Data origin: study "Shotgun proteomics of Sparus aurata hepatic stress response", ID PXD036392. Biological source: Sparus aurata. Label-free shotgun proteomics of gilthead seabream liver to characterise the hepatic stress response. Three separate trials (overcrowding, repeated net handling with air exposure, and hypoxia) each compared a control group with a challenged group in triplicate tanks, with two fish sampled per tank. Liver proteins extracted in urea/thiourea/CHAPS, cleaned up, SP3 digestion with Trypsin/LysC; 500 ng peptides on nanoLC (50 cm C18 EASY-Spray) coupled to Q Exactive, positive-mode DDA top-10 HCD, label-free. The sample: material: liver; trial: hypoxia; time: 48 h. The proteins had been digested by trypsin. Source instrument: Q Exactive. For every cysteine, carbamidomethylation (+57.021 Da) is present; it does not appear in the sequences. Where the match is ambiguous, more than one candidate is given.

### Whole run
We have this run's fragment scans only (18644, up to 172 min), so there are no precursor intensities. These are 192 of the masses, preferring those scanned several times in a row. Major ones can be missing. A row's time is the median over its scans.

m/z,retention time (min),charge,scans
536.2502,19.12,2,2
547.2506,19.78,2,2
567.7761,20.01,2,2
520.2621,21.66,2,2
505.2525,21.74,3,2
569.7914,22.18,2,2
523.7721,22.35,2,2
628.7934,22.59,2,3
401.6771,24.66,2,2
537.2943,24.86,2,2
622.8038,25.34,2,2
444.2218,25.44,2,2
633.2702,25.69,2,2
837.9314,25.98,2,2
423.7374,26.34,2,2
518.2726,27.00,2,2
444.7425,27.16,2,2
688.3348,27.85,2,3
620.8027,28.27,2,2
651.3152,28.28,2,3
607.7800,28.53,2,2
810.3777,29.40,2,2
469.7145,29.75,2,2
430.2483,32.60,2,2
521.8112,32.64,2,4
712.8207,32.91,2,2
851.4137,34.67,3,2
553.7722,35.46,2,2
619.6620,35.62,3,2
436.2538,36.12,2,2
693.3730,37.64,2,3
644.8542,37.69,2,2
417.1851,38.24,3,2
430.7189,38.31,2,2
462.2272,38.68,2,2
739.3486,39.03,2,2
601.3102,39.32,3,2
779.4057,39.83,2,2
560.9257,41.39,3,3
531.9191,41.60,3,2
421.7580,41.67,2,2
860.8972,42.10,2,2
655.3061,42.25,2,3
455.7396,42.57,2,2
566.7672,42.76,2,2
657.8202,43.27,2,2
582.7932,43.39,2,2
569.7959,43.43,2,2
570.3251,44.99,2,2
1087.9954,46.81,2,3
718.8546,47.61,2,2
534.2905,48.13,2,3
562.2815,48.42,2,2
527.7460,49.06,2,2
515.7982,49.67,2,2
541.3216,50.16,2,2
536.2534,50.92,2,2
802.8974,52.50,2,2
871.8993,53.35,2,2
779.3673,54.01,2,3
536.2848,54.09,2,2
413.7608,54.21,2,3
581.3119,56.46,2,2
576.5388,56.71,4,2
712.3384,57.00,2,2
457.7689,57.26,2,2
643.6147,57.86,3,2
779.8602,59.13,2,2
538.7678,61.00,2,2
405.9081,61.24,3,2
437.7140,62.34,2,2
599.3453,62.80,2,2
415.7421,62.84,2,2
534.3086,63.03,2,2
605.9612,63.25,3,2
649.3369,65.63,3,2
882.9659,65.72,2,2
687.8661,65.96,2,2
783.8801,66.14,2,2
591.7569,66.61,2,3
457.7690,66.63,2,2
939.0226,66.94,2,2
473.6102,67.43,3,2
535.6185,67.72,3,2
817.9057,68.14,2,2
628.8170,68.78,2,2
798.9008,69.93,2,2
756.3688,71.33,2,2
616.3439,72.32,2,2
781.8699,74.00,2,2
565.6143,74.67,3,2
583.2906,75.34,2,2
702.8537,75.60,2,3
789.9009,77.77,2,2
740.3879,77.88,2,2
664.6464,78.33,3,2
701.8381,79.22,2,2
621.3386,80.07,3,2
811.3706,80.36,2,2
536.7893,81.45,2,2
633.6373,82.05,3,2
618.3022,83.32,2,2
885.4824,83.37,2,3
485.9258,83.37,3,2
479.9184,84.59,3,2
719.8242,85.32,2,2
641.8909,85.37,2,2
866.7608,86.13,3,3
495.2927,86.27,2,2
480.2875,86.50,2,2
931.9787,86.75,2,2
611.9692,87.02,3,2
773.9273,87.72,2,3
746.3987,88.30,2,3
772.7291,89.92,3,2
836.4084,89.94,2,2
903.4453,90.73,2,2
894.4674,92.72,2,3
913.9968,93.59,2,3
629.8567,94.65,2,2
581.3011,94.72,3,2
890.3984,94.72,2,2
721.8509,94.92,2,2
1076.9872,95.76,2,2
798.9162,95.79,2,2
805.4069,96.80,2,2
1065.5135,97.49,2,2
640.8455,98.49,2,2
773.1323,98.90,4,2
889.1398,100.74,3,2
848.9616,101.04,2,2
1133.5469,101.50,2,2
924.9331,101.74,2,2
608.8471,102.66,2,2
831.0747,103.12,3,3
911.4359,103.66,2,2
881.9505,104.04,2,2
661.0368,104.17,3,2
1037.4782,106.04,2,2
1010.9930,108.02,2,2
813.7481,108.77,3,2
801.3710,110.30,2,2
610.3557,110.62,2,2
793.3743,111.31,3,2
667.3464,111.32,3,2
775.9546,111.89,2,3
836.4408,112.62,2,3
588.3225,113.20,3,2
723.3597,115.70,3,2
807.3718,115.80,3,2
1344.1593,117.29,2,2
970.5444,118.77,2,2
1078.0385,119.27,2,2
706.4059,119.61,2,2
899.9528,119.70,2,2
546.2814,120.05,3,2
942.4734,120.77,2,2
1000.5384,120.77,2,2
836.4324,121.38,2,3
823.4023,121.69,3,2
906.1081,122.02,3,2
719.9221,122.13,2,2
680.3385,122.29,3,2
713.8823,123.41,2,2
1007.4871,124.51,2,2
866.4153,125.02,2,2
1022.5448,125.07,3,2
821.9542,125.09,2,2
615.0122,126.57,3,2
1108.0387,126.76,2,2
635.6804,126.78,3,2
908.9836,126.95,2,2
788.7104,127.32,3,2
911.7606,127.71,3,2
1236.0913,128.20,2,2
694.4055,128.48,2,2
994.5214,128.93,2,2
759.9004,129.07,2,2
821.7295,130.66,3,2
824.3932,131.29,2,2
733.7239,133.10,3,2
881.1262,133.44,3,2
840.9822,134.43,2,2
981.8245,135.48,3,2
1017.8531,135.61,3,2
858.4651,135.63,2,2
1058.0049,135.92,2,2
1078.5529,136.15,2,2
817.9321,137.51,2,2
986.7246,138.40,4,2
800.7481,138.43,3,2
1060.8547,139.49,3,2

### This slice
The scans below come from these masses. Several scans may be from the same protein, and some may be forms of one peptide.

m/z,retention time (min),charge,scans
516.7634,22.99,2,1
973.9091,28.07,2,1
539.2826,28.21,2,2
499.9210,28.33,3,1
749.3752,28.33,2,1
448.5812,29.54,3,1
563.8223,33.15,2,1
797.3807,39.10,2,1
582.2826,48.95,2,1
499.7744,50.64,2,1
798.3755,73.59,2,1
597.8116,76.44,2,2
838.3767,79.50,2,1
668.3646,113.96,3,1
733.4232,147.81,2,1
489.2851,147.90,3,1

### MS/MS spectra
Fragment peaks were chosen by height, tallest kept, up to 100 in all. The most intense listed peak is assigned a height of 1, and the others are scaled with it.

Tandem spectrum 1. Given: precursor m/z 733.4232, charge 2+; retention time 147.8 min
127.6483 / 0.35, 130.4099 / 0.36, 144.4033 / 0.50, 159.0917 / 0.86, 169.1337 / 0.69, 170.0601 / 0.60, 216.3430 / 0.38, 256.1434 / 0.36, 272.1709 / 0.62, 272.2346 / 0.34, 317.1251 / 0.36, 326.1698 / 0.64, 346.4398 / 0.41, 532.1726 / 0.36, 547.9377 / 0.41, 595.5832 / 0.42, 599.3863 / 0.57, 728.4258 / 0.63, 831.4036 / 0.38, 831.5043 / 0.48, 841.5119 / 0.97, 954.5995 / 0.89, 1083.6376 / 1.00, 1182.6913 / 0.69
Call: WPVELLETLLPR
Confidence: secure, 99%
Next best: none
Source protein: Alpha-1,4 glucan phosphorylase (PYGL, A0A671WEA0)
Ion assignments:
m/z 1083.6376: y9
m/z 841.5119: y7
m/z 954.5995: y8
m/z 159.0917: immonium W
m/z 326.1698: PVE internal
m/z 728.4258: y6
m/z 272.1709: y2
m/z 599.3863: y5
m/z 256.1434: a2

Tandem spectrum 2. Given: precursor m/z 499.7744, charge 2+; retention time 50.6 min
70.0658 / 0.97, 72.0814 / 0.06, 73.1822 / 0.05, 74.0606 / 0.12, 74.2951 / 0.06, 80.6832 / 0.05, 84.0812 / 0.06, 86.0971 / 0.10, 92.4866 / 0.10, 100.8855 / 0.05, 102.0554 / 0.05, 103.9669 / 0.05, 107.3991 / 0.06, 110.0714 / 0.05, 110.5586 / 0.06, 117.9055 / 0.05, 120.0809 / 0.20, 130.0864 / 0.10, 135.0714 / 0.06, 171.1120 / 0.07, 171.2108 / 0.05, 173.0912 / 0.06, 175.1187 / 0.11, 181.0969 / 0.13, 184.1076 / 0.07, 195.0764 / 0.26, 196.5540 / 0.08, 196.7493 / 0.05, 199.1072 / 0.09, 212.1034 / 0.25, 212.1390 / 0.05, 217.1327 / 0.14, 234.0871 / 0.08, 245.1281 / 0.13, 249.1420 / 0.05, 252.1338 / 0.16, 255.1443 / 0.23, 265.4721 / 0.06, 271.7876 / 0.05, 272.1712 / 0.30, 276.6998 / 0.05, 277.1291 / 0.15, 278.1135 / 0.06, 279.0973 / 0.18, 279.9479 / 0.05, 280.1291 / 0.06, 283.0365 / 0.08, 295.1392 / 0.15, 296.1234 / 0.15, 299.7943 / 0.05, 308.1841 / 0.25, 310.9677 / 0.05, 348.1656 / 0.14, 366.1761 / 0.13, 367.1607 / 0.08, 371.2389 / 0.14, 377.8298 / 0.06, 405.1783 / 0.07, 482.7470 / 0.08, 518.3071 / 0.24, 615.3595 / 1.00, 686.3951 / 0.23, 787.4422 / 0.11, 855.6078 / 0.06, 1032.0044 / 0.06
Call: NPTAPFVPR
Confidence: secure, 99%
Next best: none
Source protein: Alpha-1,4 glucan phosphorylase (PYGL, A0A671WEA0)
Ion assignments:
m/z 615.3595: y5
m/z 70.0658: immonium P
m/z 272.1712: y2
m/z 195.0764: b2-NH3
m/z 308.1841: y5 2+
m/z 212.1034: b2
m/z 518.3071: y4
m/z 255.1443: y2-NH3
m/z 686.3951: y6
m/z 120.0809: immonium F
m/z 296.1234: b3-NH3
m/z 295.1392: b3-H2O
m/z 371.2389: y3
m/z 217.1327: PF-CO internal
m/z 245.1281: PF internal
m/z 366.1761: b4-H2O
m/z 181.0969: PT-H2O internal
m/z 74.0606: immonium T
m/z 175.1187: y1
m/z 787.4422: y7
m/z 199.1072: PT internal
m/z 367.1607: b4-NH3
m/z 171.1120: PT-CO internal
m/z 184.1076: a2
m/z 173.0912: TA internal
m/z 72.0814: immonium V

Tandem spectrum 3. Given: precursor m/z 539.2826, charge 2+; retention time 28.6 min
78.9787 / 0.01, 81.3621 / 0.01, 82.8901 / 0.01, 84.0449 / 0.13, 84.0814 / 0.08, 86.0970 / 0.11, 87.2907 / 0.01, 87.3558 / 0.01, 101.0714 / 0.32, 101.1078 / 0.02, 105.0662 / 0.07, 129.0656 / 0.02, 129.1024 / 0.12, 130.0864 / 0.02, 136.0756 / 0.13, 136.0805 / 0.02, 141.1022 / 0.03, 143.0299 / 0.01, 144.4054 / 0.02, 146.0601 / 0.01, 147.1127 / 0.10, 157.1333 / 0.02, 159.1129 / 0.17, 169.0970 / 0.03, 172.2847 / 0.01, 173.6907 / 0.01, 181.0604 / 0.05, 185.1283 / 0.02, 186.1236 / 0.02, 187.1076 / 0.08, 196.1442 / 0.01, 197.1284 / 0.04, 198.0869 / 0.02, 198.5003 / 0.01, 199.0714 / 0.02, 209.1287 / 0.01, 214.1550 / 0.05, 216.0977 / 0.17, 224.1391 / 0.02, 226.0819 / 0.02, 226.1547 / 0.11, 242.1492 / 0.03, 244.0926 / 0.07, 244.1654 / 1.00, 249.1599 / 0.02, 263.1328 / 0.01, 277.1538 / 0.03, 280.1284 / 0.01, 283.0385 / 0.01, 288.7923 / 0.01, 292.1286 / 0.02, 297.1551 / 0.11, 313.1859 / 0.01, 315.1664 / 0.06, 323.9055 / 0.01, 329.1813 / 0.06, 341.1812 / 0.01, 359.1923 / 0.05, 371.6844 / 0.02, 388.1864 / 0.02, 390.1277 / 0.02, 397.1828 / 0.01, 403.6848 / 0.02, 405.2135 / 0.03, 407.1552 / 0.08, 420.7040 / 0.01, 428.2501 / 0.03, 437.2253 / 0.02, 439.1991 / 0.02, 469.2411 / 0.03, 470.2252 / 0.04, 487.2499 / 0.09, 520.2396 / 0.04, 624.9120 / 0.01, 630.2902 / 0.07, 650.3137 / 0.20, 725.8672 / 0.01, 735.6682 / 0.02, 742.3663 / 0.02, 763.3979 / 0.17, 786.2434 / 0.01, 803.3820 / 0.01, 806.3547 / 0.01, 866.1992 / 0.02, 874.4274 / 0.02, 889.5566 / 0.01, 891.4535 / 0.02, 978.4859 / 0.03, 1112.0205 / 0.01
Call: VSQLYQDPK
Confidence: secure, 99%
Next best: none
Source protein: Alpha-1,4 glucan phosphorylase (PYGL, A0A671WEA0)
Ion assignments:
m/z 244.1654: y2
m/z 101.0714: immonium Q
m/z 650.3137: y5
m/z 216.0977: SQ internal
m/z 159.1129: a2
m/z 763.3979: y6
m/z 136.0756: immonium Y
m/z 84.0449: immonium Q-NH3
m/z 129.1024: y1-H2O
m/z 297.1551: b3-H2O
m/z 226.1547: y2-H2O
m/z 86.0970: immonium L/I
m/z 147.1127: y1
m/z 487.2499: y4
m/z 187.1076: b2
m/z 84.0814: immonium K-NH3
m/z 407.1552: YQD internal
m/z 244.0926: QD internal
m/z 329.1813: SQL internal
m/z 315.1664: b3
m/z 214.1550: QL-CO internal
m/z 359.1923: y3
m/z 520.2396: LYQD internal
m/z 470.2252: y4-NH3
m/z 169.0970: b2-H2O
m/z 428.2501: b4
m/z 978.4859: y8
m/z 277.1538: LY internal
m/z 242.1492: QL internal
m/z 469.2411: y4-H2O
m/z 405.2135: QLY internal
m/z 198.0869: SQ-H2O internal
m/z 292.1286: YQ internal
m/z 874.4274: y7-NH3
m/z 891.4535: y7
m/z 101.1078: immonium K
m/z 130.0864: y1-NH3
m/z 437.2253: y7-H2O 2+
m/z 249.1599: LY-CO internal
m/z 341.1812: y3-H2O

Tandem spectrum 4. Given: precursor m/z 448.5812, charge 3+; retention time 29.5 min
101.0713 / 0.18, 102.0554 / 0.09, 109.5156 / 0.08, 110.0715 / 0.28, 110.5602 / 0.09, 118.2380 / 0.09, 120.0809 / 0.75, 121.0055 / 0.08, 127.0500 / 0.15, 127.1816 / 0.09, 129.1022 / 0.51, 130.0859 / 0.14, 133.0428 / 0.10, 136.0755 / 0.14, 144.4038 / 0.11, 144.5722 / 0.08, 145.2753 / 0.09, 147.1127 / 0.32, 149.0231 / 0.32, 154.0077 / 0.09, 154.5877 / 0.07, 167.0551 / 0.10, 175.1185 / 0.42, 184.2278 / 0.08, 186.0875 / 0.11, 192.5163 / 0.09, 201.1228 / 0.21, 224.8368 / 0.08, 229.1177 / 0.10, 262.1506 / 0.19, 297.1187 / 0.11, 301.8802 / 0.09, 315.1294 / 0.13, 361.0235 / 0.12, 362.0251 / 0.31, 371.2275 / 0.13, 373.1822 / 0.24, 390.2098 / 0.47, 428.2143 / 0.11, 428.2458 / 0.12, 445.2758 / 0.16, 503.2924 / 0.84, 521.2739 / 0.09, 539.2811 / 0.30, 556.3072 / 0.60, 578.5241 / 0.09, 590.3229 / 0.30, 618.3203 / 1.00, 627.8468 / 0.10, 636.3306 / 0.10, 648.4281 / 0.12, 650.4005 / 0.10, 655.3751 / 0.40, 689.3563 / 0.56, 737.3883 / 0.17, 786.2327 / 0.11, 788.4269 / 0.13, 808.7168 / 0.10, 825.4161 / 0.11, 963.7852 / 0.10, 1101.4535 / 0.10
Call: KLEGQVADLQSR
Confidence: secure, 99%
Next best: none
Source protein: Myosin, heavy chain 11a, smooth muscle (MYH11, A0A671WGG3)
Ion assignments:
m/z 618.3203: y5
m/z 503.2924: y4
m/z 556.3072: b5
m/z 689.3563: y6
m/z 390.2098: y3
m/z 175.1185: y1
m/z 655.3751: b6
m/z 539.2811: b5-NH3
m/z 373.1822: y3-NH3
m/z 201.1228: DL-CO internal
m/z 262.1506: y2
m/z 101.0713: immonium Q
m/z 788.4269: y7
m/z 315.1294: EGQ internal
m/z 371.2275: b3
m/z 428.2458: b4
m/z 297.1187: EGQ-H2O internal
m/z 186.0875: GQ internal
m/z 428.2143: LEGQ internal
m/z 229.1177: DL internal
m/z 102.0554: immonium E

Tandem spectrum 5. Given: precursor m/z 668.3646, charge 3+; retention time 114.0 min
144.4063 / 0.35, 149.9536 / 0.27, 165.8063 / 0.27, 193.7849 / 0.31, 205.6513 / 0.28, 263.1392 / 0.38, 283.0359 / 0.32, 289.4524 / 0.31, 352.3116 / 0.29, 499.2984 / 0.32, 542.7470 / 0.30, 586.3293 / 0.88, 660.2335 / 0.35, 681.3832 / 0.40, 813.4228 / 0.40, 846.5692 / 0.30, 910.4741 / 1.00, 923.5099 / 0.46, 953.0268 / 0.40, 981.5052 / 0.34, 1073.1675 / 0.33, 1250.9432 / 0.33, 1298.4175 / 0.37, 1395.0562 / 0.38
Call: PLVIEEIEVAPPQANEVR
Confidence: probable, 90%
Next best: none
Source protein: Alcohol dehydrogenase 1-like (LOC115566408, A0A671WYC0)
Ion assignments:
m/z 910.4741: y8
m/z 923.5099: b8
m/z 681.3832: b6
m/z 813.4228: y7
m/z 981.5052: y9

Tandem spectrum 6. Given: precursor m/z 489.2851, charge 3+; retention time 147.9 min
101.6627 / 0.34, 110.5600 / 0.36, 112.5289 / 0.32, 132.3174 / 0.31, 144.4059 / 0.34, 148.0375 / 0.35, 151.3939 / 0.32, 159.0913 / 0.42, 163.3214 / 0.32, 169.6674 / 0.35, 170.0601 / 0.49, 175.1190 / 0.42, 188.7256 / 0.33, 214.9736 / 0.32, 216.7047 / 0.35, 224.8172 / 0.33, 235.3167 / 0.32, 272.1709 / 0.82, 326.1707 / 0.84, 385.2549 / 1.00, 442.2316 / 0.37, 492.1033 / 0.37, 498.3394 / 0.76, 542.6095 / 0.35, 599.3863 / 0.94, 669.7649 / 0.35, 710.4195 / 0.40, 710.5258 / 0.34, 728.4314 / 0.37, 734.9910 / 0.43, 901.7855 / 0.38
The same neutral mass as scan 1, in a different charge state and at about the same time. Recurring here: that scan's y2, y5 and y6.
Call: WPVELLETLLPR
Confidence: secure, 99%
Next best: none
Source protein: Alpha-1,4 glucan phosphorylase (PYGL, A0A671WEA0)
Ion assignments:
m/z 385.2549: y3
m/z 599.3863: y5
m/z 326.1707: PVE internal
m/z 272.1709: y2
m/z 498.3394: y4
m/z 159.0913: immonium W
m/z 175.1190: y1
m/z 710.4195: y6-H2O
m/z 728.4314: y6

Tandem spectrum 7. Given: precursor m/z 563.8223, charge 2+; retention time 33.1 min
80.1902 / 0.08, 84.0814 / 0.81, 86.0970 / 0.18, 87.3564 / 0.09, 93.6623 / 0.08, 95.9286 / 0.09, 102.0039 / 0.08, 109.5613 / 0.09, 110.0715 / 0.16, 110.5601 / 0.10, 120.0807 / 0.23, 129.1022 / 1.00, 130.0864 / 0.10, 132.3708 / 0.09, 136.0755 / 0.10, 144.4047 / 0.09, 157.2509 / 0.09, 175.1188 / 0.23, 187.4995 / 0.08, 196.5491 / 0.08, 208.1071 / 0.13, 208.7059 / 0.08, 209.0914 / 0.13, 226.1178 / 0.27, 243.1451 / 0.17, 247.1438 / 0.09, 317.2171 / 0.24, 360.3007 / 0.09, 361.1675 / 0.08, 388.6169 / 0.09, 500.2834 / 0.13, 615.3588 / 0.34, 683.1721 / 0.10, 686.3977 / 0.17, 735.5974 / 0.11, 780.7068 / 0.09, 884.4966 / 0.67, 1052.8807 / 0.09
Against scan 2, the neutral mass is about 128.10 Da heavier. Shared peaks include scan 2's y1, y5 and y6.
Call: KNPTAPFVPR
Confidence: probable, 90%
Next best: none
Source protein: Alpha-1,4 glucan phosphorylase (PYGL, A0A671WEA0)
Ion assignments:
m/z 84.0814: immonium K-NH3
m/z 884.4966: y8
m/z 615.3588: y5
m/z 226.1178: b2-NH3
m/z 175.1188: y1
m/z 120.0807: immonium F
m/z 686.3977: y6
m/z 243.1451: b2

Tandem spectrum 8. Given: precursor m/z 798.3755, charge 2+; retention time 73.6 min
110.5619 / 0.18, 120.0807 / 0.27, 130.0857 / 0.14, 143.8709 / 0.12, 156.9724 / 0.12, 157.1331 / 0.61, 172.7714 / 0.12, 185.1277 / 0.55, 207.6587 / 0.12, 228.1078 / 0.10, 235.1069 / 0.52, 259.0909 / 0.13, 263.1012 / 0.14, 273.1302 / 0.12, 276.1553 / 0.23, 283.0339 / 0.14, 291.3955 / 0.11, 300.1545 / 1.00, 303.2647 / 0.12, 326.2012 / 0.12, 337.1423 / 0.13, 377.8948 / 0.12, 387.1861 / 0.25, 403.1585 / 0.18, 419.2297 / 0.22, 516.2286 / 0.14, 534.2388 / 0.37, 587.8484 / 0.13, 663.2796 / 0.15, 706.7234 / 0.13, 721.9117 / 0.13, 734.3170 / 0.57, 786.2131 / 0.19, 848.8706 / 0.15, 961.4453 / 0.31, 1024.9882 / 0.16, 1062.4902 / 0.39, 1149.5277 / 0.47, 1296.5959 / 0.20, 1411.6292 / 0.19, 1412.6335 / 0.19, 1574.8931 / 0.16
Call: IADFSTNLAEEEEK
Confidence: secure, 99%
Next best: none
Source protein: Myosin, heavy chain 11a, smooth muscle (MYH11, A0A671WGG3)
Ion assignments:
m/z 300.1545: b3
m/z 157.1331: a2
m/z 734.3170: y6
m/z 185.1277: b2
m/z 235.1069: FS internal
m/z 1149.5277: y10
m/z 1062.4902: b10
m/z 534.2388: y4
m/z 961.4453: y8
m/z 120.0807: immonium F
m/z 387.1861: y3-H2O
m/z 276.1553: y2
m/z 1296.5959: y11
m/z 1412.6335: y12 M+1
m/z 1411.6292: y12
m/z 663.2796: y5
m/z 263.1012: DF internal
m/z 516.2286: y4-H2O
m/z 130.0857: y1-NH3
m/z 259.0909: EE internal

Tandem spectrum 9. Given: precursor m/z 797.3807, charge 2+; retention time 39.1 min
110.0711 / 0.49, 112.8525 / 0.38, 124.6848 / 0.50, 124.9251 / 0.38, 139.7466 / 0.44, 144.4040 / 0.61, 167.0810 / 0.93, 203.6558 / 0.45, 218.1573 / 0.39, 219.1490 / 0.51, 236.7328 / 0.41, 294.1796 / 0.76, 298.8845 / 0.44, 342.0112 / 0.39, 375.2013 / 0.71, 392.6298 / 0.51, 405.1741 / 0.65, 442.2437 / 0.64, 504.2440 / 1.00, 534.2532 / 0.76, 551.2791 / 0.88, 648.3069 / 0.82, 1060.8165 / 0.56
Call: VSMSVCVWGFFFK
Confidence: probable, 90%
Next best: none
Source protein: Cadherin-13 (CDH13, A0A671UW59)
Ion assignments:
m/z 504.2440: b5
m/z 294.1796: y2
m/z 405.1741: b4

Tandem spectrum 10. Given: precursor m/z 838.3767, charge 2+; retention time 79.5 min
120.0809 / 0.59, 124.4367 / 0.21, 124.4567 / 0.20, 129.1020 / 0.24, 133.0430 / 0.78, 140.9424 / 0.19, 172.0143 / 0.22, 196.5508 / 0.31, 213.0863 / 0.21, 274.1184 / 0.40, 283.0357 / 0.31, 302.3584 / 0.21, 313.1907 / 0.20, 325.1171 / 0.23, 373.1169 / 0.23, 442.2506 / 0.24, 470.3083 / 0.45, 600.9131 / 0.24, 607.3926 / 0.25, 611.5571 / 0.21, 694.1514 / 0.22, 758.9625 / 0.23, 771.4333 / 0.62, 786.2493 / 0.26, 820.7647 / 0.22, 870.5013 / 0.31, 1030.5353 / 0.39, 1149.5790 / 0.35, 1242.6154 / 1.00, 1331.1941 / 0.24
Call: SWCPDCVTAEPVVR
Confidence: probable, 90%
Next best: none
Source protein: Thioredoxin domain-containing protein 17 (TXNDC17, A0A671TLT8)
Ion assignments:
m/z 1242.6154: y11
m/z 133.0430: immonium C(cam)
m/z 771.4333: y7
m/z 470.3083: y4
m/z 274.1184: b2
m/z 1030.5353: y9
m/z 870.5013: y8
m/z 373.1169: CPD internal

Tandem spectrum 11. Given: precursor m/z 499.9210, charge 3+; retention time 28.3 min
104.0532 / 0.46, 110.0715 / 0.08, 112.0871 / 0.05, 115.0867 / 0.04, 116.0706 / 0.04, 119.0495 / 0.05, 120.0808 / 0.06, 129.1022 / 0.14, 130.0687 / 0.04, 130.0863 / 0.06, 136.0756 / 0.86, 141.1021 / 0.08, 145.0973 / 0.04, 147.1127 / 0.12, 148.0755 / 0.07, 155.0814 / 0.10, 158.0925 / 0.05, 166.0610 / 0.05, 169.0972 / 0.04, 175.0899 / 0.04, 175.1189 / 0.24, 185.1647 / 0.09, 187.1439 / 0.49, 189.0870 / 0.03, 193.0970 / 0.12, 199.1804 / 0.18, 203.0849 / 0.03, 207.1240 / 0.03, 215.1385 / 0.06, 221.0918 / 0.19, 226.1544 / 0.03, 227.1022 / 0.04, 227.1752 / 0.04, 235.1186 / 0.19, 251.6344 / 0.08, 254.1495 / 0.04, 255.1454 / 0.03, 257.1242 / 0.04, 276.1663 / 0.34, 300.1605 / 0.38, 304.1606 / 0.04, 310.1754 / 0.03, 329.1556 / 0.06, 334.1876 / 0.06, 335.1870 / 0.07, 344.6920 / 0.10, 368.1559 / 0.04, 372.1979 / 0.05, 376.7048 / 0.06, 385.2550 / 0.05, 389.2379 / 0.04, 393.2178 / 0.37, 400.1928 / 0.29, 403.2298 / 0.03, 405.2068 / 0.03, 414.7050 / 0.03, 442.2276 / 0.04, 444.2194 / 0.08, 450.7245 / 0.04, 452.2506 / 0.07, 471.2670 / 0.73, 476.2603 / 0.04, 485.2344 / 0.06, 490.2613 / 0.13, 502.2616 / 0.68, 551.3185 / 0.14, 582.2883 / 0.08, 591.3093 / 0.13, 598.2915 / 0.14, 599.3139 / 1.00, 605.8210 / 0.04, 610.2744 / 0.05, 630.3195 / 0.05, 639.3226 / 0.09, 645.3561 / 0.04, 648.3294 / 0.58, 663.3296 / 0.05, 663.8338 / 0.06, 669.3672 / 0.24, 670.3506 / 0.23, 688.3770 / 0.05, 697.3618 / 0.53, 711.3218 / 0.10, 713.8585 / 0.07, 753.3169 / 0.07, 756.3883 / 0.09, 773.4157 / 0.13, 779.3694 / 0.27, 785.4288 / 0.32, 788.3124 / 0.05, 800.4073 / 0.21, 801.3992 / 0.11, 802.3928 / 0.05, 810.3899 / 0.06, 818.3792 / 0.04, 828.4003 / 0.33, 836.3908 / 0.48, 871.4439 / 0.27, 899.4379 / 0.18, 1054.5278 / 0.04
Call: ATDRPGVMAPPETR
Confidence: secure, 99%
Next best: none
Source protein: Alcohol dehydrogenase 1-like (LOC115566408, A0A671WYC0)
Ion assignments:
m/z 599.3139: y5
m/z 502.2616: y4
m/z 697.3618: b7
m/z 104.0532: immonium M
m/z 300.1605: y5 2+
m/z 276.1663: y2
m/z 828.4003: b8
m/z 871.4439: a9
m/z 175.1189: y1
m/z 669.3672: a7
m/z 670.3506: y6
m/z 800.4073: a8
m/z 899.4379: b9
m/z 598.2915: b6
m/z 155.0814: b2-H2O
m/z 582.2883: y5-NH3
m/z 251.6344: y4 2+
m/z 444.2194: b4
m/z 713.8585: y13 2+
m/z 810.3899: b8-H2O
m/z 485.2344: y4-NH3
m/z 663.8338: y12 2+ M+1
m/z 158.0925: y1-NH3
m/z 663.3296: y12 2+
m/z 112.0871: immonium R-NH3
m/z 254.1495: PGV internal
m/z 1054.5278: y10
m/z 605.8210: y11 2+
m/z 145.0973: a2
m/z 405.2068: y3
m/z 414.7050: b8 2+

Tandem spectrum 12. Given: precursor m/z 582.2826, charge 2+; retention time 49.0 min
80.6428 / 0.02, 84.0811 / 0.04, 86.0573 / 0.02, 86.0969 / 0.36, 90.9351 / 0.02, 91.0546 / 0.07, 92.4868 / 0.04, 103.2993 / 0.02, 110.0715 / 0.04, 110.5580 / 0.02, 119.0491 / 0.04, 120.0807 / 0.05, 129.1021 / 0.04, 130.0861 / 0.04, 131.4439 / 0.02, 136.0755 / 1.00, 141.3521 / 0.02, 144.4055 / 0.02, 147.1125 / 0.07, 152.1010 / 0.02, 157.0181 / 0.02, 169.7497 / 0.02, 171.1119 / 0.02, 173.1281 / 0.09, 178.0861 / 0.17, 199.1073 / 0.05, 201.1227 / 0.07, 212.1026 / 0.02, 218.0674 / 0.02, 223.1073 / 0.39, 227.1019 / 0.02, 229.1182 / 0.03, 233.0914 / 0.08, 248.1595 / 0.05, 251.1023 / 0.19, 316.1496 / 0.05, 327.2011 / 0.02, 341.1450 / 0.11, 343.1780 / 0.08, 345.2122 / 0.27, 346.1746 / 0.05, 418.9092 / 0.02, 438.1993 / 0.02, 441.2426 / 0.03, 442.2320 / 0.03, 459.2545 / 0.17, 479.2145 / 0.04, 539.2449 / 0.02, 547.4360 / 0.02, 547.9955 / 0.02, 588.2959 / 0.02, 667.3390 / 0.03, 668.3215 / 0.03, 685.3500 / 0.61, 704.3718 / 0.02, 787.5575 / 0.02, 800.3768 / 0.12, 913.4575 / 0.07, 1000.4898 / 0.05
Call: unassigned

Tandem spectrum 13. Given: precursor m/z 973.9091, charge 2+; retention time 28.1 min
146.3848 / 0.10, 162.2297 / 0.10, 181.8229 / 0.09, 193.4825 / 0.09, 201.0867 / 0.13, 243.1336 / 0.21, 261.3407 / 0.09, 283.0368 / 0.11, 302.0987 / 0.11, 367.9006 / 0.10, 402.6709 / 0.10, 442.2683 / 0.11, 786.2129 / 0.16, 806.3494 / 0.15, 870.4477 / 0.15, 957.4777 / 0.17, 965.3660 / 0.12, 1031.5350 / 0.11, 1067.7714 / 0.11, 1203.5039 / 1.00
Call: IEAEDGEPGDQATEGDADK
Confidence: uncertain, 60%
Next best: none of these (uncertain, 40%)
Source protein: Heterogeneous nuclear ribonucleoprotein U (HNRNPU, A0A671WKQ2), if the peptide is right
Ion assignments:
m/z 1203.5039: y12
m/z 243.1336: b2
m/z 806.3494: y8
m/z 201.0867: EA internal
m/z 302.0987: EDG internal

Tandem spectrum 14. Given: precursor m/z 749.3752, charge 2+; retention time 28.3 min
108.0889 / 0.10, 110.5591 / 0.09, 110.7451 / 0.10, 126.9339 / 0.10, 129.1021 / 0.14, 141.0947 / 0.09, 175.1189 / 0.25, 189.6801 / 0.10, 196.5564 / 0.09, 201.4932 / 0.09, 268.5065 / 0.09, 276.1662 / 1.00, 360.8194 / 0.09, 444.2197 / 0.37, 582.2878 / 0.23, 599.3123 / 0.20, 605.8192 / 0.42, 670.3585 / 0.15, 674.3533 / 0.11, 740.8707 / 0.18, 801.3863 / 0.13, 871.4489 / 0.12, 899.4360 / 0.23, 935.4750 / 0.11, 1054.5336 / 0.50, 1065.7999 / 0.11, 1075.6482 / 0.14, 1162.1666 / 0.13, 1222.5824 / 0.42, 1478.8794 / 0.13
Same neutral mass as scan 11, in a different charge state and at about the same time. The peaks in common include scan 11's b4, b9, y1, y2, y5, y6, y10 and y11 2+.
Call: ATDRPGVMAPPETR
Confidence: secure, 99%
Next best: none
Source protein: Alcohol dehydrogenase 1-like (LOC115566408, A0A671WYC0)
Ion assignments:
m/z 276.1662: y2
m/z 1054.5336: y10
m/z 1222.5824: b12
m/z 605.8192: y11 2+
m/z 444.2197: b4
m/z 175.1189: y1
m/z 899.4360: b9
m/z 582.2878: y5-NH3
m/z 599.3123: y5
m/z 740.8707: parent-NH3 2+
m/z 670.3585: y6
m/z 801.3863: y7
m/z 871.4489: a9

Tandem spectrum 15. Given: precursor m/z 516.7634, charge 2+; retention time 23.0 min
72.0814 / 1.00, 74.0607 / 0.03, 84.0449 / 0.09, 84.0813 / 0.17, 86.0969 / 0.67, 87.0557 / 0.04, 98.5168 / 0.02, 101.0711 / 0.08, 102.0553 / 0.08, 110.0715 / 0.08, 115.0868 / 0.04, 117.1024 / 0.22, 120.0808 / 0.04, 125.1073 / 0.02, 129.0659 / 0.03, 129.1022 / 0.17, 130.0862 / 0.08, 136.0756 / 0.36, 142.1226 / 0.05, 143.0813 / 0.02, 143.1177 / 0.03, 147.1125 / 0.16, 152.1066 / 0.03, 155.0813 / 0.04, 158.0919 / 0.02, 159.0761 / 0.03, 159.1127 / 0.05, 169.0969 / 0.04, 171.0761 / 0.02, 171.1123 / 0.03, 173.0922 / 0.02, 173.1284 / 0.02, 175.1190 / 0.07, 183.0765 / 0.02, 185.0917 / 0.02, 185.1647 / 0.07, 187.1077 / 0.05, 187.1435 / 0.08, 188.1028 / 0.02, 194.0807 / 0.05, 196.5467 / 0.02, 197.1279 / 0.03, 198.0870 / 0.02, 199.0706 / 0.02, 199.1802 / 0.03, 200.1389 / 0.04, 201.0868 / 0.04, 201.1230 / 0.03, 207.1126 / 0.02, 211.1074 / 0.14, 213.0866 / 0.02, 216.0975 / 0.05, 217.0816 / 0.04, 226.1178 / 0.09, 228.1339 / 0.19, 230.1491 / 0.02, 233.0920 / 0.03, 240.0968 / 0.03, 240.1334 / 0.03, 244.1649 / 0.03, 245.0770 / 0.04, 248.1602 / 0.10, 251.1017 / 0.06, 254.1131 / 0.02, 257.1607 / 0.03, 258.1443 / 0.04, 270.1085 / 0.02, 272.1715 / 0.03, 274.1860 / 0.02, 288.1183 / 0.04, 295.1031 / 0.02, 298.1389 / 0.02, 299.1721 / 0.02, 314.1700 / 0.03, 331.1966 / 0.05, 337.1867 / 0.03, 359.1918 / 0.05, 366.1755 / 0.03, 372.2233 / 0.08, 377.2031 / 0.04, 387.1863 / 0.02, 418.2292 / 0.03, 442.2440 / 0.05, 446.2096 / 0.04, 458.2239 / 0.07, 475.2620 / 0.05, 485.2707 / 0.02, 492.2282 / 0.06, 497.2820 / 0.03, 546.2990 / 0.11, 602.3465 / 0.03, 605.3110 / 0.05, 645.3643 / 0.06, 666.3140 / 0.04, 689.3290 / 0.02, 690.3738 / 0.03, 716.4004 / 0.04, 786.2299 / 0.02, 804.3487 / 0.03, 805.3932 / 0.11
Call: VQAELDETK
Confidence: secure, 99%
Next best: none
Source protein: YKT6 v-SNARE homolog (S. cerevisiae) (YKT6, A0A671Y4I5)
Ion assignments:
m/z 72.0814: immonium V
m/z 86.0969: immonium L/I
m/z 228.1339: b2
m/z 129.1022: y1-H2O
m/z 84.0813: immonium K-NH3
m/z 147.1125: y1
m/z 211.1074: b2-NH3
m/z 805.3932: y7
m/z 248.1602: y2
m/z 84.0449: immonium E-H2O
m/z 101.0711: immonium Q
m/z 102.0553: immonium E
m/z 130.0862: y1-NH3
m/z 458.2239: y8-H2O 2+
m/z 492.2282: y4
m/z 359.1918: y3-H2O
m/z 605.3110: y5
m/z 201.0868: AE internal
m/z 245.0770: DE internal
m/z 377.2031: y3
m/z 200.1389: a2
m/z 217.0816: DE-CO internal
m/z 74.0607: immonium T
m/z 314.1700: AEL internal
m/z 299.1721: b3
m/z 230.1491: y2-H2O
m/z 183.0765: AE-H2O internal
m/z 173.0922: AE-CO internal

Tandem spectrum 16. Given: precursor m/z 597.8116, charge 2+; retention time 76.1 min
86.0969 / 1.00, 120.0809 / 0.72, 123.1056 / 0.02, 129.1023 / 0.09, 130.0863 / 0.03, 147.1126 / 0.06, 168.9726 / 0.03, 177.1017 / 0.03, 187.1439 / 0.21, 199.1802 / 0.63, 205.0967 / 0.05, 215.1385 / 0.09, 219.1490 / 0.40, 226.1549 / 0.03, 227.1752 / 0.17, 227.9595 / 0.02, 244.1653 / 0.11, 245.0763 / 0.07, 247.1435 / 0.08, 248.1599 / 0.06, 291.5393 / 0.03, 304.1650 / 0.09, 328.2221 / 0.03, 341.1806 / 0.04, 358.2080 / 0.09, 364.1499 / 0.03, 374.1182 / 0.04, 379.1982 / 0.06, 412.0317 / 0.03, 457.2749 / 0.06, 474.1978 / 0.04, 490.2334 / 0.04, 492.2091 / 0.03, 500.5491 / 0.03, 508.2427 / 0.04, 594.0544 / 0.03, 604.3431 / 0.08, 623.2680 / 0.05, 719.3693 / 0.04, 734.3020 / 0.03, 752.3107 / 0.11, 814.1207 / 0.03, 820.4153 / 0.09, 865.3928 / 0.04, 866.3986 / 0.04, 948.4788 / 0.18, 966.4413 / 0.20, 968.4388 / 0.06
Call: VFGATDFVNPK
Confidence: secure, 99%
Next best: none
Source protein: Alcohol dehydrogenase 1-like (LOC115566408, A0A671WYC0)
Ion assignments:
m/z 120.0809: immonium F
m/z 219.1490: a2
m/z 948.4788: y9
m/z 244.1653: y2
m/z 358.2080: y3
m/z 304.1650: b3
m/z 820.4153: y7
m/z 129.1023: y1-H2O
m/z 604.3431: y5
m/z 247.1435: b2
m/z 147.1126: y1
m/z 457.2749: y4
m/z 341.1806: y3-NH3
m/z 719.3693: y6
m/z 364.1499: TDF internal
m/z 226.1549: y2-H2O
m/z 130.0863: y1-NH3

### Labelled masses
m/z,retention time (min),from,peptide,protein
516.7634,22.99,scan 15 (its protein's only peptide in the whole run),VQAELDETK,YKT6 (rests on one peptide)
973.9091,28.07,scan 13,IEAEDGEPGDQATEGDADK (uncertain),"HNRNPU, if the peptide is right"
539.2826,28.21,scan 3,VSQLYQDPK,PYGL
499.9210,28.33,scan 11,ATDRPGVMAPPETR,Alcohol dehydrogenase 1-like (A0A671WYC0)
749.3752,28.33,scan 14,ATDRPGVMAPPETR,Alcohol dehydrogenase 1-like (A0A671WYC0)
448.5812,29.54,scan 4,KLEGQVADLQSR,MYH11
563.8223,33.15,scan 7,KNPTAPFVPR,PYGL
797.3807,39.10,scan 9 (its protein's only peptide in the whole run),VSMSVCVWGFFFK,CDH13 (rests on one peptide)
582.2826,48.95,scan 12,no label,-
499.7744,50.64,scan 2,NPTAPFVPR,PYGL
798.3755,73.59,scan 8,IADFSTNLAEEEEK,MYH11
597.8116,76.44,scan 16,VFGATDFVNPK,Alcohol dehydrogenase 1-like (A0A671WYC0)
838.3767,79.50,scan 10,SWCPDCVTAEPVVR,TXNDC17
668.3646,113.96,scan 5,PLVIEEIEVAPPQANEVR,Alcohol dehydrogenase 1-like (A0A671WYC0)
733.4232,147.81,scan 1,WPVELLETLLPR,PYGL
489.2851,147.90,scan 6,WPVELLETLLPR,PYGL

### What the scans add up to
- Scans 1, 2, 3, 6 and 7: 4 peptides of Alpha-1,4 glucan phosphorylase (PYGL, A0A671WEA0). These scans cover residues 386-397, 591-600 and 786-794 of its 853 residues.
- Scans 4 and 8: 2 peptides of Myosin, heavy chain 11a, smooth muscle (MYH11, A0A671WGG3). These scans cover residues 1015-1028 and 1263-1274 of its 1943 residues.
- Scans 5, 11, 14 and 16: 3 peptides of Alcohol dehydrogenase 1-like (LOC115566408, A0A671WYC0). These scans cover residues 51-68, 149-162 and 267-277 of its 409 residues.